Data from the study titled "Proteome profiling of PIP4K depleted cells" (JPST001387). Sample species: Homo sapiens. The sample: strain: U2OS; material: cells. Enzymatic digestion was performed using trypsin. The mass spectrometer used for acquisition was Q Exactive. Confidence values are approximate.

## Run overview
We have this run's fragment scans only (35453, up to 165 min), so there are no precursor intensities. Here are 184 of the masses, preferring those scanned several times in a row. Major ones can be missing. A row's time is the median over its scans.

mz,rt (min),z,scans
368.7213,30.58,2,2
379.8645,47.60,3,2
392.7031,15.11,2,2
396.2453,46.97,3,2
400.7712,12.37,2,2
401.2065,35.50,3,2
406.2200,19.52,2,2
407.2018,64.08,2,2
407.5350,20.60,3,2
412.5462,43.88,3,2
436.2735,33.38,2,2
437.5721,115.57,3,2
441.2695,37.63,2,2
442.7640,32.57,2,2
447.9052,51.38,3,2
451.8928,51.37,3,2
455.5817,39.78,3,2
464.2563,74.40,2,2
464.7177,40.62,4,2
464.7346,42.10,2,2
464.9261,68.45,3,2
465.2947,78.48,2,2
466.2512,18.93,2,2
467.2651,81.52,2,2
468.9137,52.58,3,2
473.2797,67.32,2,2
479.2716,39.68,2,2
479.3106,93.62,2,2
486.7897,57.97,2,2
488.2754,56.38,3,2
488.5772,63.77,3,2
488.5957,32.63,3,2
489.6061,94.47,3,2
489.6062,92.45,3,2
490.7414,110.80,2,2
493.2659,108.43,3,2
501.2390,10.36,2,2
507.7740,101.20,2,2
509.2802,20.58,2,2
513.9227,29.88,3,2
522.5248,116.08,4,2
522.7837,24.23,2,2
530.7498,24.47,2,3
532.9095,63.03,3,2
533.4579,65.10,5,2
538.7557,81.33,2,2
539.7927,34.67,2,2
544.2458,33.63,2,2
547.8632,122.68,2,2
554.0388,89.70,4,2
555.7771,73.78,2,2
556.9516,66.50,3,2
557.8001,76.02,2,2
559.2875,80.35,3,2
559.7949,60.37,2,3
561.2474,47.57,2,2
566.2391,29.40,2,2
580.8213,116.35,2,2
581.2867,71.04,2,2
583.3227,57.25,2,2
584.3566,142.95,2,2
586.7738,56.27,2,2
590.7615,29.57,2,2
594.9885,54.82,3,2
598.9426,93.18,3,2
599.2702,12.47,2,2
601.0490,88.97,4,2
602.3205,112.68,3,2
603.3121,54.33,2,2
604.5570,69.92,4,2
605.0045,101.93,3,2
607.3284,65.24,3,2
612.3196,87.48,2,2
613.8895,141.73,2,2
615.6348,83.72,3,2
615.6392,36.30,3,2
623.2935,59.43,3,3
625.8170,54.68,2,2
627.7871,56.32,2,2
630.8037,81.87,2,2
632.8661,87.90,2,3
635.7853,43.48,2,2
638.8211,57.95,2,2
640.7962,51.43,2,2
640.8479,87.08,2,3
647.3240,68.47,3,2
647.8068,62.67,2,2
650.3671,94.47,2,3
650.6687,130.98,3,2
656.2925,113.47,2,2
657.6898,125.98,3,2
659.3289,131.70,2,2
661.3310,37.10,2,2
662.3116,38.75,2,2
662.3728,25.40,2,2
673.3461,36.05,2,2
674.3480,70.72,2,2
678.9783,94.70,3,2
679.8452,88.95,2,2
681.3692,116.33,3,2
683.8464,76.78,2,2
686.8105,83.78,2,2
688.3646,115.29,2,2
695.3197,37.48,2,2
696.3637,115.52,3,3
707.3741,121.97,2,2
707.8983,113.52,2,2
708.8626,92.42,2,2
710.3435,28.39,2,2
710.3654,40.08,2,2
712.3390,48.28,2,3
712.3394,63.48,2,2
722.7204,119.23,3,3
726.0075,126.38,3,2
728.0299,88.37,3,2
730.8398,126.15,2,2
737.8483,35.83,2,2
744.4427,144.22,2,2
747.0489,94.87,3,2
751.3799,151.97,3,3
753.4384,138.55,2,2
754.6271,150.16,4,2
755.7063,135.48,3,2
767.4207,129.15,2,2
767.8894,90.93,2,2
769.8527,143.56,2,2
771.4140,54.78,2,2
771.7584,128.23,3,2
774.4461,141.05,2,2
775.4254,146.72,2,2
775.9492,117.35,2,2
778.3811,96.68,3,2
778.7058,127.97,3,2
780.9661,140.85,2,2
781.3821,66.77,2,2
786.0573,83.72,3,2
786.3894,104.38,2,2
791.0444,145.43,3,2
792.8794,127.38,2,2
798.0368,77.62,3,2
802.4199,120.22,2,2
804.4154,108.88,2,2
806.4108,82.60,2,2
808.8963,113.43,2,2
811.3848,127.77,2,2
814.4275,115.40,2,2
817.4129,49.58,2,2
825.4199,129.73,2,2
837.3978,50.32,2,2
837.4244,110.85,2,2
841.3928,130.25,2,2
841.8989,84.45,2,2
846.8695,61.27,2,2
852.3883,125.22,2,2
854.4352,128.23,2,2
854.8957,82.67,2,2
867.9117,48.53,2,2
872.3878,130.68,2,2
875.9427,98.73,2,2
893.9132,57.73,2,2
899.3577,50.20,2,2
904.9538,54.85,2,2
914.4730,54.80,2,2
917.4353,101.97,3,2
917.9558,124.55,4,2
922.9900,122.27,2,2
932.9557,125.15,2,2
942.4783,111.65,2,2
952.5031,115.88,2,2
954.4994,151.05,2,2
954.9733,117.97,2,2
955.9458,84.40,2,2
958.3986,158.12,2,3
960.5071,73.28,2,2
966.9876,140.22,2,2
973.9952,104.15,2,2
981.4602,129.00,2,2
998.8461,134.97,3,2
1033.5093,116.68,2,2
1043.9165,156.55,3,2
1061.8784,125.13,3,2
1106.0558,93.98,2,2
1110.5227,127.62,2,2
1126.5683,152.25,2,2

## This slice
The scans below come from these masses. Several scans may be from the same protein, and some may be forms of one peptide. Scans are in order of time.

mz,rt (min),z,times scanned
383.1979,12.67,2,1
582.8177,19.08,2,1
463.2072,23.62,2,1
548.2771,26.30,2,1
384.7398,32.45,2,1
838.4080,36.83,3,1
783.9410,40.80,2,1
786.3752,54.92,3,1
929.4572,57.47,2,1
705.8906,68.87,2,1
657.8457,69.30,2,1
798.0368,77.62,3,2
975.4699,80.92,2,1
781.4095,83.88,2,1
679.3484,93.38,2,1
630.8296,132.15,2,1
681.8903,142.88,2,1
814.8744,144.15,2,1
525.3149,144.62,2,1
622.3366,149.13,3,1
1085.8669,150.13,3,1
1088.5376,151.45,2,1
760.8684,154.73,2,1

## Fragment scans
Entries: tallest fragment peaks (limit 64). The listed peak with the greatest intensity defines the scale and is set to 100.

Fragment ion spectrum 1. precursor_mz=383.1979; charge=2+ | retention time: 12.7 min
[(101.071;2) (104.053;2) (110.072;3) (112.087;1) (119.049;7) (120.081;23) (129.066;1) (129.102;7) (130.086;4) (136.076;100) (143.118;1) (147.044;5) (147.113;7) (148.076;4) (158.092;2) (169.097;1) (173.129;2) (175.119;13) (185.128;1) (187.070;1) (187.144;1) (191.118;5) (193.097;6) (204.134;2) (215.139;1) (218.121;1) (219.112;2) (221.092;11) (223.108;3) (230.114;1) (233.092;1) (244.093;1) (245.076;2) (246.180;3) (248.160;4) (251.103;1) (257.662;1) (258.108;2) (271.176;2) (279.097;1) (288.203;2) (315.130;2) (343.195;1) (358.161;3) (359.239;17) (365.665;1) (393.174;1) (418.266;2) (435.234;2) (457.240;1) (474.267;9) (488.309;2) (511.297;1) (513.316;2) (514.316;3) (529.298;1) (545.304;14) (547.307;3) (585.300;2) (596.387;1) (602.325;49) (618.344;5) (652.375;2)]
Identified fragments: GA-CO internal 101.07, imm. R-NH3 112.09, GA internal 129.07, imm. Y 136.08, y1-NH3 158.09, y1 175.12, AL internal 185.13, AD internal 187.07, a2 193.10, b2 221.09, GAD internal 244.09, ADA internal 258.11, y2-NH3 271.18, y2 288.20, GADA internal 315.13, y3 359.24, y4-NH3 457.24, y4 474.27, y5 545.30, y6-NH3 585.30, y6 602.33
Peptide matches:
1. YGADALR (confidence 99%)

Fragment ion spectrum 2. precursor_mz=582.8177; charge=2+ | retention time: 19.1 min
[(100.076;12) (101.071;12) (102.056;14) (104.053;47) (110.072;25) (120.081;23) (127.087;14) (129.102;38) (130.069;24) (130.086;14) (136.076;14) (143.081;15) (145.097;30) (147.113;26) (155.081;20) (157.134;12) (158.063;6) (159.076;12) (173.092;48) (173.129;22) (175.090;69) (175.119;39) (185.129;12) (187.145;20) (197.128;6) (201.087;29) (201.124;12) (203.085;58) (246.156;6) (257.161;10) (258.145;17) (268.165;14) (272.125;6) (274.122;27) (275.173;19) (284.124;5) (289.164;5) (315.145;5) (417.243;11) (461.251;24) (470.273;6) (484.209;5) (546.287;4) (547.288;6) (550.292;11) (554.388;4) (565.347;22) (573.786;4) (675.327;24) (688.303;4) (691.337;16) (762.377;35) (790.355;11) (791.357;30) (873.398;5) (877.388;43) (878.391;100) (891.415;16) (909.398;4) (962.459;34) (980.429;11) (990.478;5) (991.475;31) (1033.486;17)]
Identified fragments: none made
Peptide matches: unassigned

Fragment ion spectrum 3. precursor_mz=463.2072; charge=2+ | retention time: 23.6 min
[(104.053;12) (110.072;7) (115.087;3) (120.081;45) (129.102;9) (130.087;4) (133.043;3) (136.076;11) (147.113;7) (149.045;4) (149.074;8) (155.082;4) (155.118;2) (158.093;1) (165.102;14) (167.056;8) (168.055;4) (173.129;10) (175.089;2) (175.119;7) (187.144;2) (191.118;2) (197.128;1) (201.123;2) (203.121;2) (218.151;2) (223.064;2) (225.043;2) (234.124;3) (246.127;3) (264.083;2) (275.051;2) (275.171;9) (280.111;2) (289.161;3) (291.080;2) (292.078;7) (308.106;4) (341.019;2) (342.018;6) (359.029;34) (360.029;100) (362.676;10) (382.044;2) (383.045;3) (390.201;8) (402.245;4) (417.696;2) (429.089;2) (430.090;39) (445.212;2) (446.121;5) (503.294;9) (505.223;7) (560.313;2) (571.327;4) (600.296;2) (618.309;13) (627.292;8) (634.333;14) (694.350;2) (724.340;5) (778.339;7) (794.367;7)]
Identified fragments: imm. M 104.05, imm. C(cam) 133.04, y1-NH3 158.09, y1 175.12, a2 264.08, y3 289.16, b2 292.08, y4 402.25, y5 503.29, y6 634.33, y7 794.37
Peptide matches:
1. MC(cam)MTLGGR (confidence 90%)

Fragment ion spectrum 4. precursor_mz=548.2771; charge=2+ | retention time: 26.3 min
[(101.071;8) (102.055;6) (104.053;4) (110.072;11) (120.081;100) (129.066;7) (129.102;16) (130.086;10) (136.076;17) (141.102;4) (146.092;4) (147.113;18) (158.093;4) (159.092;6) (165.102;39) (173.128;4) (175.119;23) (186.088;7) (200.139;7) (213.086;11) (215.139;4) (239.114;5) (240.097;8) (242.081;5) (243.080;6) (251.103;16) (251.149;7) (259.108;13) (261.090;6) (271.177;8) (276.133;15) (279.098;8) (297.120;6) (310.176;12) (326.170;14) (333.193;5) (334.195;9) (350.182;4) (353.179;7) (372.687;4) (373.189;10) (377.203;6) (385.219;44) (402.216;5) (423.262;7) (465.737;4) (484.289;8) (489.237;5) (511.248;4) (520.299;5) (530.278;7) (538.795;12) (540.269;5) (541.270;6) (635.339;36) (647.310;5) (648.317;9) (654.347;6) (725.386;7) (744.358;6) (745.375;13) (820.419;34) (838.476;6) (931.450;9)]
Identified fragments: imm. Q 101.07, imm. F 120.08, y1-H2O 129.10, y1-NH3 130.09, imm. Y 136.08, y1 147.11, b2-NH3 259.11, b2 276.13, y2 310.18, PDI internal 326.17, y3 423.26, y8-H2O 2+ 465.74, PDIY internal 489.24, y5 635.34, y7 820.42, y8-NH3 931.45
Peptide matches:
1. FQGQPDIYK (confidence 99%)

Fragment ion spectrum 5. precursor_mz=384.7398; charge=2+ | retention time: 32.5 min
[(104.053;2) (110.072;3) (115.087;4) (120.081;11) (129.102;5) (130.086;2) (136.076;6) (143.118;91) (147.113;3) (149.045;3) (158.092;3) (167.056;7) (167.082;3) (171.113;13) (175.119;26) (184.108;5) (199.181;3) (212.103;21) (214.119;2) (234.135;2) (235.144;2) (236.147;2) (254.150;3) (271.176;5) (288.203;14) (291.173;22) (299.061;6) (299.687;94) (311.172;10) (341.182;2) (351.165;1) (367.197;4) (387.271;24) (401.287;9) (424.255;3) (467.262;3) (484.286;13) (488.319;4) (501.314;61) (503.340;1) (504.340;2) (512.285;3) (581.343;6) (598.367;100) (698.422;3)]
Identified fragments: a2 143.12, y1-NH3 158.09, b2 171.11, y1 175.12, PN-CO internal 184.11, PN internal 212.10, NV internal 214.12, y2-NH3 271.18, y2 288.20, y5-NH3 2+ 291.17, y5 2+ 299.69, PNV internal 311.17, y3 387.27, IPNV internal 424.26, y4-NH3 484.29, y4 501.31, y5-NH3 581.34, y5 598.37
Peptide matches:
1. GIPNVLR (confidence 99%)

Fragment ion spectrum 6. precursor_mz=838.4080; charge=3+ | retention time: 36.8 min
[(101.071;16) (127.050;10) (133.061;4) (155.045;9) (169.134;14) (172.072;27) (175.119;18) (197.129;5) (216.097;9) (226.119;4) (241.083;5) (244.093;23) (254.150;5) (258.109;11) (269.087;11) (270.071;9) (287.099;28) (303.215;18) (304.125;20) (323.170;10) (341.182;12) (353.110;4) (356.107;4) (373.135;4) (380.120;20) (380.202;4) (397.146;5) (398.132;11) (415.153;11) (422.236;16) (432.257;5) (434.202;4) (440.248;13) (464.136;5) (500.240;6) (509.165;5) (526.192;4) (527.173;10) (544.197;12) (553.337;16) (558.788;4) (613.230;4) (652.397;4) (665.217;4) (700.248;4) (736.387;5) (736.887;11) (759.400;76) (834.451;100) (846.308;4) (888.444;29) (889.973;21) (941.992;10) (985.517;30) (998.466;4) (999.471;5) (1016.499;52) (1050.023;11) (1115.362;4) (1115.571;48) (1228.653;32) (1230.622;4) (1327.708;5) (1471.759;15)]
Identified fragments: imm. Q 101.07, b2-NH3 155.05, PV-CO internal 169.13, b2 172.07, y1 175.12, PV internal 197.13, SQ internal 216.10, QP internal 226.12, DQ internal 244.09, PVG internal 254.15, QE internal 258.11, b3-H2O 269.09, b3-NH3 270.07, b3 287.10, y2 303.22, y5-NH3 2+ 323.17, PVGS internal 341.18, DQE internal 373.14, y6 2+ 380.20, b4-H2O 397.15, b4-NH3 398.13, b4 415.15, y3 432.26, PVGSV internal 440.25, y8-NH3 2+ 500.24, b5-H2O 526.19, b5-NH3 527.17, b5 544.20, PVGSVI internal 553.34, b6-H2O 613.23, b7-H2O 700.25, y13 2+ 736.39, y6 759.40, y15 2+ 834.45, b8 846.31, y7 888.44, y16-NH3 2+ 889.97, y17 2+ 941.99, y18 2+ 985.52, y8-NH3 999.47, y8 1016.50, y19 2+ 1050.02, y9 1115.57, y10 1228.65, y11 1327.71, y13 1471.76
Peptide matches:
1. GNDQESSQPVGSVIVQEPTEEKR (confidence 99%)

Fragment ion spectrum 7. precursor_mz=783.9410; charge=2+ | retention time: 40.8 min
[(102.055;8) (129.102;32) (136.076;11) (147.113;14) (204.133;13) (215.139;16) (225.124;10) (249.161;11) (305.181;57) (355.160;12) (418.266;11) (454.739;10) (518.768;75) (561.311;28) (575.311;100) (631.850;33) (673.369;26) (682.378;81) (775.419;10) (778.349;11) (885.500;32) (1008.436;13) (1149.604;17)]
Identified fragments: imm. E 102.06, y1-H2O 129.10, y1 147.11, y2 204.13, IT internal 215.14, y3 305.18, PEQ internal 355.16, y4 418.27, b7 2+ 454.74, b8 2+ 518.77, b9 2+ 575.31, b10 2+ 631.85, b11-H2O 2+ 673.37, b5 682.38, precursor-NH3 2+ 775.42, y8 885.50, b9 1149.60
Peptide matches:
1. RQLFHPEQLITGK (confidence 50%)
2. RQIFHPEQLITGK (confidence 50%)
These differ only by I and L, which have the same mass.

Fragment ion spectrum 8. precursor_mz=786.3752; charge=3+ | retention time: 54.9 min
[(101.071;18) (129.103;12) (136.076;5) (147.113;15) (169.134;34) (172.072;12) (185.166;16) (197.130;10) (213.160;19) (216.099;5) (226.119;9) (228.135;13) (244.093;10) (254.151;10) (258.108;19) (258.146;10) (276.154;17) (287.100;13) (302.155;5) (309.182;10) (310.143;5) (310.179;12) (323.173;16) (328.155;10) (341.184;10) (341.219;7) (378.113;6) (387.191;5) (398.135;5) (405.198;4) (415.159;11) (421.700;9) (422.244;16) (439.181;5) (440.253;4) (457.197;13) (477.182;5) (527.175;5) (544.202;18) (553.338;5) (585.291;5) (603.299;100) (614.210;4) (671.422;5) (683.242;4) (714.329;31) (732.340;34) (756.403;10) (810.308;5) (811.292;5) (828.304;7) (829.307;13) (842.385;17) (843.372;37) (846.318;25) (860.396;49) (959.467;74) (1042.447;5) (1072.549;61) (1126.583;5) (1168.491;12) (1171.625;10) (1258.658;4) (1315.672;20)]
Against scan 6, this peptide measures about 156.10 Da lighter. Recurring here: that scan's b2, b3, b4, b5 and b8. Moved by the same mass, divided by the ion's charge: that scan's y2 to 147.11 (y1 here), y3 to 276.15 (y2 here), y6 to 603.30 (y5 here), y6 2+ to 302.16 (y5 2+ here), y7 to 732.34 (y6 here).
Identified fragments: imm. Q 101.07, y1-H2O 129.10, y1 147.11, PV-CO internal 169.13, b2 172.07, VI-CO internal 185.17, PV internal 197.13, VI internal 213.16, SQ internal 216.10, QP internal 226.12, VQ internal 228.14, DQ internal 244.09, PVG internal 254.15, QE internal 258.11, y2-H2O 258.15, y2 276.15, b3 287.10, y5 2+ 302.16, PVGS internal 341.18, IVQ internal 341.22, y3-H2O 387.19, b4-NH3 398.14, y3 405.20, b4 415.16, y7-H2O 2+ 421.70, PVGSV internal 440.25, EPTE internal 457.20, b5-NH3 527.18, b5 544.20, PVGSVI internal 553.34, y5-H2O 585.29, y5 603.30, b6-NH3 614.21, y6-H2O 714.33, y6 732.34, y14 2+ 756.40, b8-H2O 828.30, b8-NH3 829.31, y7-H2O 842.39, y7-NH3 843.37, b8 846.32, y7 860.40, y8 959.47, b10 1042.45, y9 1072.55, b12-H2O 1168.49, y10 1171.63, y11 1258.66, y12 1315.67
Peptide matches:
1. GNDQESSQPVGSVIVQEPTEEK (confidence 99%)

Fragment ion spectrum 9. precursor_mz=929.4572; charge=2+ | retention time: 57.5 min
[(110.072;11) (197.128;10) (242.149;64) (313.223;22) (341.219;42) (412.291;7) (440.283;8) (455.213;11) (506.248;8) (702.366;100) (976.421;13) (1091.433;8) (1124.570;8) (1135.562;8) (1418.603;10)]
Identified fragments: VP internal 197.13, b3 242.15, a4 313.22, b4 341.22, a5 412.29, b5 440.28, PVEE internal 455.21, y4 506.25, y6 702.37, y13 1418.60
Peptide matches:
1. GALVVEDNDSGVPVEETK (confidence 90%)

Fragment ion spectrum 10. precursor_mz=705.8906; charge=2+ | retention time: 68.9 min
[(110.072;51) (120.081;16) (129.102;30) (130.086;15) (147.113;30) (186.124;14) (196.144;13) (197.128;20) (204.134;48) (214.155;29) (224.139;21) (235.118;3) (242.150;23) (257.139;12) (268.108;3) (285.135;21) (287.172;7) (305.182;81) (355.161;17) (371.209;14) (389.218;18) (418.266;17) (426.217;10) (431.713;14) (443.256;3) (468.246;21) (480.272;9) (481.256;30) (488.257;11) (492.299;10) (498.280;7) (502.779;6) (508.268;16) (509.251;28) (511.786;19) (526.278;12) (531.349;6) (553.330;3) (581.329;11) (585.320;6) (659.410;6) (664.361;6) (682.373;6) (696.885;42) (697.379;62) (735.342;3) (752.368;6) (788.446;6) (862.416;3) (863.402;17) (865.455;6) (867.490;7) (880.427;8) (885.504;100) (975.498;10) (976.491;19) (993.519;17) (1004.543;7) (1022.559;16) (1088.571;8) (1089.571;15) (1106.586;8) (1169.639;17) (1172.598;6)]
Identified fragments: imm. H 110.07, imm. F 120.08, y1-H2O 129.10, y1-NH3 130.09, y1 147.11, y2-H2O 186.12, y2 204.13, a2 214.16, b2-H2O 224.14, HP internal 235.12, b2 242.15, FH-CO internal 257.14, FH internal 285.14, y3-H2O 287.17, y3 305.18, PEQ internal 355.16, b3-H2O 371.21, b3 389.22, y4 418.27, b7-H2O 2+ 431.71, y8 2+ 443.26, PEQL internal 468.25, b8-H2O 2+ 488.26, a4 498.28, y9-H2O 2+ 502.78, b4-H2O 508.27, b4-NH3 509.25, y9 2+ 511.79, b4 526.28, y5 531.35, PEQLI internal 581.33, y10 2+ 585.32, y6 659.41, PEQLIT internal 682.37, precursor-H2O 2+ 696.89, precursor-NH3 2+ 697.38, b6-NH3 735.34, b6 752.37, y7 788.45, b7-H2O 862.42, b7-NH3 863.40, y8-H2O 867.49, b7 880.43, y8 885.50, b8-H2O 975.50, b8-NH3 976.49, b8 993.52, y9-H2O 1004.54, y9 1022.56, b9-NH3 1089.57, y10 1169.64
Peptide matches:
1. QLFHPEQLITGK (confidence 85%)
2. QIFHPEQLITGK (confidence 15%)
These differ only by I and L, which have the same mass.

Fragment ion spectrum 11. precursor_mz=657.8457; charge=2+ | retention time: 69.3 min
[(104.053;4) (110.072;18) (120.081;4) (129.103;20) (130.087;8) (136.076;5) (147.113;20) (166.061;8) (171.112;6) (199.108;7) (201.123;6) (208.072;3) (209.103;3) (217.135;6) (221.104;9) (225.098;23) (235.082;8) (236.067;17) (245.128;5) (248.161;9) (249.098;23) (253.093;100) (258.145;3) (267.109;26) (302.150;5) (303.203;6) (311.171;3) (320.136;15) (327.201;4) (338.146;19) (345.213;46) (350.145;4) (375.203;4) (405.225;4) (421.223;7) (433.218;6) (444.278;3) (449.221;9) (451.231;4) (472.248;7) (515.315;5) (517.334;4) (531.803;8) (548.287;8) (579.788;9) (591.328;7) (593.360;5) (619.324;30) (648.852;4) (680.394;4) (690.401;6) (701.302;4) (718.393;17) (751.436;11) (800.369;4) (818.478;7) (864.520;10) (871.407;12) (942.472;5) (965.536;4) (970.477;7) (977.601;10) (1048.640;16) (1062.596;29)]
Identified fragments: imm. H 110.07, imm. F 120.08, y1-H2O 129.10, y1-NH3 130.09, y1 147.11, VA internal 171.11, PT internal 199.11, PF-CO internal 217.14, a2 225.10, b2-H2O 235.08, PF internal 245.13, y2 248.16, b2 253.09, PFG internal 302.15, y3-H2O 327.20, y3 345.21, b3 350.15, GFVA internal 375.20, y4 444.28, PFGF internal 449.22, y5 515.32, y10 2+ 531.80, PFGFV internal 548.29, y11-H2O 2+ 591.33, PFGFVA internal 619.32, b6 701.30, b7 800.37, y8 818.48, b8 871.41, y9 965.54, b9 970.48, y10 1062.60
Peptide matches:
1. DHPFGFVAVPTK (confidence 99%)
Probable co-eluting peptide: EHALLAYTLGVK (2+), giving b2 267.11, y3 303.20, b3 338.15, b4 451.23, y5 517.33, y6 680.39, y7 751.44, y8 864.52, y9 977.60, y10 1048.64

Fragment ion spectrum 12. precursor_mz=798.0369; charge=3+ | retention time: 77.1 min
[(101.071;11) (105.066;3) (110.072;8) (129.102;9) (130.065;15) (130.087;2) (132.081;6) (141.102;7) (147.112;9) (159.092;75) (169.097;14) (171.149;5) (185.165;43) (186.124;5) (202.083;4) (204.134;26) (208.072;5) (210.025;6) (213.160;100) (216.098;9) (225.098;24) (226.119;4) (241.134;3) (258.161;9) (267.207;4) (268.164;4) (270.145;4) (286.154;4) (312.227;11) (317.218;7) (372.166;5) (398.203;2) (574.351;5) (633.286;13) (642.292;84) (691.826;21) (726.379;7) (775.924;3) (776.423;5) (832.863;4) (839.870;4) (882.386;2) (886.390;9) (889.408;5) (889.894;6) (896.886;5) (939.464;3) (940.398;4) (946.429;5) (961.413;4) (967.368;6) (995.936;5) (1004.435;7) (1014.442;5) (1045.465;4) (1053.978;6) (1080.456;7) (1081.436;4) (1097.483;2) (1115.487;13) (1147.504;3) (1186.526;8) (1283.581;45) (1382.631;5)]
Identified fragments: none made
Peptide matches: unassigned

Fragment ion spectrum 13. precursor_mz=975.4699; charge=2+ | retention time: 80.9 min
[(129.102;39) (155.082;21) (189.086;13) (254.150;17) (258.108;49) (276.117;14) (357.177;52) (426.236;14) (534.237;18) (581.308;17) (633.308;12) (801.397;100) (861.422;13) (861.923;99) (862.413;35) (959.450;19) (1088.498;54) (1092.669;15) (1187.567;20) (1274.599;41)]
Identified fragments: y1-H2O 129.10, b2 189.09, b3-H2O 258.11, b3 276.12, b4-H2O 357.18, y4 534.24, y5 633.31, y7 801.40, b9 862.41, y9 959.45, y10 1088.50, y11 1187.57, y12 1274.60
Peptide matches:
1. TSSVLGMSVESAPAVEEEK (confidence 99%)

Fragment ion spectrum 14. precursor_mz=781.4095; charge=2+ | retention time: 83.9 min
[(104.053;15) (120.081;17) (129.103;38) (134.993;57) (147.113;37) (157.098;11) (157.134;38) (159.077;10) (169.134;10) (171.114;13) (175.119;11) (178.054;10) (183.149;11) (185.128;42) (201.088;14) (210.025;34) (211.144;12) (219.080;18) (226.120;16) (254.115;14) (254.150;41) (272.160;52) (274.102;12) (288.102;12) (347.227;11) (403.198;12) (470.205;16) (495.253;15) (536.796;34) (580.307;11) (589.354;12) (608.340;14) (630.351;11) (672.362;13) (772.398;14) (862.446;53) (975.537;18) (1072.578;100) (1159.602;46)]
Identified fragments: imm. M 104.05, y1-H2O 129.10, y1 147.11, a2 157.13, AS internal 159.08, IG internal 171.11, PI-CO internal 183.15, b2 185.13, PI internal 211.14, SM internal 219.08, b3-H2O 254.15, b3 272.16, GTD internal 274.10, y3 347.23, b4 403.20, y10 2+ 536.80, y11 2+ 580.31, y5 589.35, precursor-H2O 2+ 772.40, y8 862.45, y9 975.54, y10 1072.58, y11 1159.60
Peptide matches:
1. LASMSPIGTDLETVK (confidence 99%)

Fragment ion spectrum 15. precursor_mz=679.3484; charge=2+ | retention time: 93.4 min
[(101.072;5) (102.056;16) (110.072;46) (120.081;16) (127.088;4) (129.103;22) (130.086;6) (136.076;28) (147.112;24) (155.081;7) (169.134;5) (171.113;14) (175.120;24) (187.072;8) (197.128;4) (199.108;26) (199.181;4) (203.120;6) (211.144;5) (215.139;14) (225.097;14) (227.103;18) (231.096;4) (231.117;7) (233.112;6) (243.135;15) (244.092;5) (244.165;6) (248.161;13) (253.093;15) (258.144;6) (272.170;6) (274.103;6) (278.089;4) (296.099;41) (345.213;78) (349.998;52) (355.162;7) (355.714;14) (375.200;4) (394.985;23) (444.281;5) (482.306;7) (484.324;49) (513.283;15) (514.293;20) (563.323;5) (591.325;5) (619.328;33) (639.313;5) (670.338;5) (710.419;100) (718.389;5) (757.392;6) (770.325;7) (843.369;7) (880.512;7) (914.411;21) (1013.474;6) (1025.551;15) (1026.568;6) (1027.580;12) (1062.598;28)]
Relative to scan 11, this peptide measures about 43.01 Da heavier. Recurring here: scan 11's y1, y2, y3, y4 and y10. Moved by the same mass: that scan's b2 to 296.10, b7 to 843.37, b8 to 914.41, b9 to 1013.47.
Identified fragments: imm. H 110.07, imm. F 120.08, y1-H2O 129.10, y1-NH3 130.09, y1 147.11, y2 248.16, b2-H2O 278.09, b2 296.10, y3 345.21, GFVA internal 375.20, y4 444.28, y11-H2O 2+ 591.33, precursor-H2O 2+ 670.34, b7 843.37, b8 914.41, b9 1013.47, y10 1062.60
Peptide matches:
1. (carb)-DHPFGFVAVPTK (confidence 60%)

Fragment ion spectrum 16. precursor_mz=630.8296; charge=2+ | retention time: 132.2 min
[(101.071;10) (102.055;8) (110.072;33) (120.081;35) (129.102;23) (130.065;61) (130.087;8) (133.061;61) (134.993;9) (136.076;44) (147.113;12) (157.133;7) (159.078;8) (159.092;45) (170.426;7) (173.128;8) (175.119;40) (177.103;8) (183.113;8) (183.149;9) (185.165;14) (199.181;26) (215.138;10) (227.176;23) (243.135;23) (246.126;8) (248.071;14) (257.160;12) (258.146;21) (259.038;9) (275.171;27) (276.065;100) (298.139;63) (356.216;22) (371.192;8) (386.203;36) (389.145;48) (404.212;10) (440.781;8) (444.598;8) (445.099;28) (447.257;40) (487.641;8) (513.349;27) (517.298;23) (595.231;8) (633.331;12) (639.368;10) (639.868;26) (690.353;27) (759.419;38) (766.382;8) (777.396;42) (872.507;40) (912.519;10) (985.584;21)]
Identified fragments: imm. Q 101.07, imm. E 102.06, y1-H2O 129.10, y1-NH3 130.09, y1 147.11, a2 248.07, y2-H2O 257.16, y2-NH3 258.15, y2 275.17, b2 276.07, LLE internal 356.22, IEQ internal 371.19, y3-H2O 386.20, b3 389.15, y3 404.21, y4 517.30, y6 759.42, y7 872.51, y8 985.58
Peptide matches:
1. DC(cam)LLELIEQK (confidence 99%)

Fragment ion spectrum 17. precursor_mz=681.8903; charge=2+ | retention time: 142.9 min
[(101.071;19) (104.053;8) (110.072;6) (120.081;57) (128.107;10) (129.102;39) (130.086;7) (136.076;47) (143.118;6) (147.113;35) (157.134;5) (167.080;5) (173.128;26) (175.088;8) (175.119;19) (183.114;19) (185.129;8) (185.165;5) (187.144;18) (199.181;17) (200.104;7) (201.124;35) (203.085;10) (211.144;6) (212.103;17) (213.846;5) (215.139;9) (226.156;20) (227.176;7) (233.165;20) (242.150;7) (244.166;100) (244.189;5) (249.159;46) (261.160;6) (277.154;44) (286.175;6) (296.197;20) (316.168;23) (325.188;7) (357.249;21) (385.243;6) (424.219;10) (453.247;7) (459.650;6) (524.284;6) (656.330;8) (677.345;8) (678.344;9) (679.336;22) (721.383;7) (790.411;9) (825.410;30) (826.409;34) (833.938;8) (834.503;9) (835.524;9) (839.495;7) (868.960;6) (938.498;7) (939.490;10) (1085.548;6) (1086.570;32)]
Identified fragments: none made
Peptide matches: unassigned

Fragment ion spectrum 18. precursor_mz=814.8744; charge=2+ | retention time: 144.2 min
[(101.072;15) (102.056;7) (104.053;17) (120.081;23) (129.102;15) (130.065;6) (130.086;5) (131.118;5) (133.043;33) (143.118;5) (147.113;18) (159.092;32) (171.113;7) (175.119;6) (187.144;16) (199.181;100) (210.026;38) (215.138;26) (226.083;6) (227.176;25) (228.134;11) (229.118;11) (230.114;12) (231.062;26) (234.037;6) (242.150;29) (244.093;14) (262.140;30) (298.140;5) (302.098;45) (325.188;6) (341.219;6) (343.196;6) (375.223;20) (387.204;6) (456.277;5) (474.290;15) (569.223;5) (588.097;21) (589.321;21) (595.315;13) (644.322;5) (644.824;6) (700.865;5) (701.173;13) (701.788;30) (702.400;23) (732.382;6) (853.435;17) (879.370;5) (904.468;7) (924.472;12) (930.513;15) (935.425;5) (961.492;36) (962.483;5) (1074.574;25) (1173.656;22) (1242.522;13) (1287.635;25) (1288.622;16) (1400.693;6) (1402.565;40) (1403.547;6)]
Identified fragments: imm. Q 101.07, imm. E 102.06, imm. M 104.05, y1-H2O 129.10, y1-NH3 130.09, imm. C(cam) 133.04, y1 147.11, a2 199.18, b2 227.18, b3 387.20, y10 2+ 701.79, y9 1242.52, y10 1402.57
Peptide matches:
1. LLC(cam)M(ox)QRQDEYEK (confidence 90%)

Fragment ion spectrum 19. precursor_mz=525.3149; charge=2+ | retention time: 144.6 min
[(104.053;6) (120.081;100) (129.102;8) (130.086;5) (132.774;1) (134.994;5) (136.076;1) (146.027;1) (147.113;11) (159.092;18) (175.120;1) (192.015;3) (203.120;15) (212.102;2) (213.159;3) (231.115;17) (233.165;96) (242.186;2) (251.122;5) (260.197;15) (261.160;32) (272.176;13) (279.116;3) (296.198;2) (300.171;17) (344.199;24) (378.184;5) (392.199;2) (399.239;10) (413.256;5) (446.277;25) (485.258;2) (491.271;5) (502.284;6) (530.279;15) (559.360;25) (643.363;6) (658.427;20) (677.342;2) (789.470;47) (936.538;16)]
Identified fragments: imm. M 104.05, imm. F 120.08, y1-H2O 129.10, y1-NH3 130.09, y1 147.11, imm. W 159.09, MV-CO internal 203.12, VL internal 213.16, MV internal 231.12, a2 233.17, y2-H2O 242.19, FM-CO internal 251.12, y2 260.20, b2 261.16, LW-CO internal 272.18, FM internal 279.12, LW internal 300.17, MVL internal 344.20, FMV internal 378.18, b3 392.20, VLW internal 399.24, LWL internal 413.26, y3 446.28, b4 491.27, MVLW internal 530.28, y4 559.36, y5 658.43, y6 789.47, y7 936.54
Peptide matches:
1. LFMVLWLK (confidence 99%)

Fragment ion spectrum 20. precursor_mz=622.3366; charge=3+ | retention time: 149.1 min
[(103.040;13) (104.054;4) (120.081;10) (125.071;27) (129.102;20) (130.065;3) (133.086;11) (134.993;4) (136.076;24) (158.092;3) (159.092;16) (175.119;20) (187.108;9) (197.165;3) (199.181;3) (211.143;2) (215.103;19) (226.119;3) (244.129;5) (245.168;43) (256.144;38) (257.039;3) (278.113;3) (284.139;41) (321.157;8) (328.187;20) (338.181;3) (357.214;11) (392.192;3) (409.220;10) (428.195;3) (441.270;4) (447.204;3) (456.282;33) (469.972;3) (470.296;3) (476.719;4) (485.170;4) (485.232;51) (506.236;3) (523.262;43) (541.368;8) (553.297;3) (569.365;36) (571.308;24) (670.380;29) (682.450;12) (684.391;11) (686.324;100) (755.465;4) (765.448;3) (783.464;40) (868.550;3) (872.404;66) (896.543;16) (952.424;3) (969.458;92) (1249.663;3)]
Identified fragments: imm. Y 136.08, y1-NH3 158.09, imm. W 159.09, y1 175.12, a2 187.11, LP internal 211.14, b2 215.10, KD internal 244.13, PW-CO internal 256.14, YN internal 278.11, PW internal 284.14, y2-NH3 321.16, b3 328.19, y2 338.18, LKD internal 357.21, y3-NH3 392.19, y3 409.22, y6-NH3 2+ 428.20, DVLL internal 441.27, PWY internal 447.20, b4 456.28, y7-NH3 2+ 476.72, y7 2+ 485.23, y4-NH3 506.24, y4 523.26, b5-H2O 553.30, b5 571.31, b6 670.38, y5 686.32, a7 755.47, b7-H2O 765.45, b7 783.46, a8 868.55, y6 872.40, b8 896.54, y7-NH3 952.42, y7 969.46
Peptide matches:
1. DVLKDVLLPWYNAYR (confidence 99%)

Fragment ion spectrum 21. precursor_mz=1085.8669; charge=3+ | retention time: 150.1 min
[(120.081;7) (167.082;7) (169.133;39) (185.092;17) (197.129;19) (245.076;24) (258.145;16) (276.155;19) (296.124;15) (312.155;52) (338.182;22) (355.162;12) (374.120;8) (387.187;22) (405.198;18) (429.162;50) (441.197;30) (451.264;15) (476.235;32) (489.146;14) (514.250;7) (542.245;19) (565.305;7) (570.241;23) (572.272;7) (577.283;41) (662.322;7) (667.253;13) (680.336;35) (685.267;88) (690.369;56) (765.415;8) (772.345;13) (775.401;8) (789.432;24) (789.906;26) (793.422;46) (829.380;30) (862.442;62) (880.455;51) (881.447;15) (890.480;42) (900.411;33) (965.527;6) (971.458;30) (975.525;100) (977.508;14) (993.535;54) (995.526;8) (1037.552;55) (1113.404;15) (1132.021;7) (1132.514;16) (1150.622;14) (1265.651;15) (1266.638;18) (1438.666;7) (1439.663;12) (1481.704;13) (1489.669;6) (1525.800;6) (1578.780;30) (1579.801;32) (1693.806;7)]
Identified fragments: imm. F 120.08, PS-H2O internal 167.08, PV-CO internal 169.13, PS internal 185.09, PV internal 197.13, DE internal 245.08, y2-H2O 258.15, y2 276.16, PVD internal 312.16, b3 338.18, DEE internal 374.12, y3-H2O 387.19, y3 405.20, EDPS internal 429.16, PVDE internal 441.20, b4 451.26, y4 476.24, DEED internal 489.15, PSEDI internal 542.25, b5 565.31, PVDEE internal 570.24, y5 577.28, b6-H2O 662.32, b6 680.34, PVDEED internal 685.27, y6 690.37, b7-H2O 775.40, y7 789.43, y14 2+ 789.91, b7 793.42, b8-H2O 862.44, b8 880.46, y8 890.48, b9-H2O 975.53, b9 993.54, y9 1037.55, y20 2+ 1132.02, y20 2+ isotope 1132.51, y10 1150.62, y11 1265.65, b27-H2O 2+ 1481.70, y14 1578.78, y15 1693.81
Peptide matches:
1. ISHLNDLSIPVDEEDPSEDIFTVLTAEEK (confidence 99%)

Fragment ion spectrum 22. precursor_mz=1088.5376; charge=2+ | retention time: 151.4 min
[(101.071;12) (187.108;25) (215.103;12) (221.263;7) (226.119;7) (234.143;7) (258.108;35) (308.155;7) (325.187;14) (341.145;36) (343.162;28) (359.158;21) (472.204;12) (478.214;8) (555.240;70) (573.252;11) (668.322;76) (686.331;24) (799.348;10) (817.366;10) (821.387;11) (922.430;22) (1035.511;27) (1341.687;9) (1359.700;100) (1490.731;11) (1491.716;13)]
Identified fragments: imm. Q 101.07, a2 187.11, b2 215.10, PQ internal 226.12, y2 234.14, QE internal 258.11, PQV internal 325.19, QET-H2O internal 341.15, b3 343.16, QET internal 359.16, b4 472.20, y4 478.21, b5-H2O 555.24, b5 573.25, b6-H2O 668.32, b6 686.33, b7 817.37, y7 821.39, y8 922.43, y9 1035.51, y12-H2O 1341.69, y12 1359.70, y13 1490.73
Peptide matches:
1. DVQETLMPQVLTTLEEDSK (confidence 99%)

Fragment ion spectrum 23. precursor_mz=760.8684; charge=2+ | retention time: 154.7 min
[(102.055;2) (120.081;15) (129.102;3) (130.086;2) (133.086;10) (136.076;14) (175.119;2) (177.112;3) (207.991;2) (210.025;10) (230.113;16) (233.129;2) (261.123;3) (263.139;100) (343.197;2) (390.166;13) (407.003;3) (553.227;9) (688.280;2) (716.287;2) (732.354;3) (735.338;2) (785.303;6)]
Identified fragments: imm. E 102.06, imm. F 120.08, imm. Y 136.08, b2 230.11, PY-CO internal 233.13, PY internal 261.12, y2 263.14, b3 343.20, PYE internal 390.17, PYEY internal 553.23, b6 732.35
Peptide matches:
1. TQLPYEYYSLPF (confidence 75%)

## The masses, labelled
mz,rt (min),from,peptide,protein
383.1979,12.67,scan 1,YGADALR,IARS1
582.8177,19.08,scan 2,unknown,-
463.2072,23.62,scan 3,MC(cam)MTLGGR,AFG3L2
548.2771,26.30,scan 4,FQGQPDIYK,SIN3A
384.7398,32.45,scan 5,GIPNVLR,UQCRQ
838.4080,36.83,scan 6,GNDQESSQPVGSVIVQEPTEEKR,PAGE2 (or a close relative)
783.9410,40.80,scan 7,RQLFHPEQLITGK (I or L uncertain),TUBA1C (or a close relative)
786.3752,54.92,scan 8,GNDQESSQPVGSVIVQEPTEEK,PAGE2 (or a close relative)
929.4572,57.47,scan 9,GALVVEDNDSGVPVEETK,PUS7
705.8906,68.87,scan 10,QLFHPEQLITGK,TUBA1C (or a close relative)
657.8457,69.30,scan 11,DHPFGFVAVPTK,UBE2I
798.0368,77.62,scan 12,unknown,-
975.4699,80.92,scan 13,TSSVLGMSVESAPAVEEEK,TP53BP1
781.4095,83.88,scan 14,LASMSPIGTDLETVK,DST
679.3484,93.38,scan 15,(carb)-DHPFGFVAVPTK (uncertain),"UBE2I, if the peptide is right"
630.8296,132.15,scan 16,DC(cam)LLELIEQK,QNG1
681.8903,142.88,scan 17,unknown,-
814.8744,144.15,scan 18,LLC(cam)M(ox)QRQDEYEK,ARHGAP29
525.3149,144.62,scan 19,LFMVLWLK,CLIC1
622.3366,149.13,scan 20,DVLKDVLLPWYNAYR,IARS1
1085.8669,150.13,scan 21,ISHLNDLSIPVDEEDPSEDIFTVLTAEEK,PUS7
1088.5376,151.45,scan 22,DVQETLMPQVLTTLEEDSK,DNAAF5
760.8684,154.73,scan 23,TQLPYEYYSLPF (uncertain),"TM9SF4, if the peptide is right"

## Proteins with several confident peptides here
- Scans 1 and 20: 2 peptides of Isoleucine--tRNA ligase, cytoplasmic (IARS1, P41252). These scans cover residues 618-624 and 647-661 of its 1262 residues.
- Scans 6 and 8: 2 peptides of P antigen family member 2 (PAGE2, Q7Z2X7). These scans cover residues 15-37 of its 111 residues. Each could also come from a close relative.
- Scans 7 and 10: 2 peptides of Tubulin alpha-1C chain (TUBA1C, Q9BQE3). These scans cover residues 84-96 of its 449 residues. Each could also come from a close relative.
- Scans 9 and 21: 2 peptides of Pseudouridylate synthase 7 homolog (PUS7, Q96PZ0). These scans cover residues 14-31 and 148-176 of its 661 residues.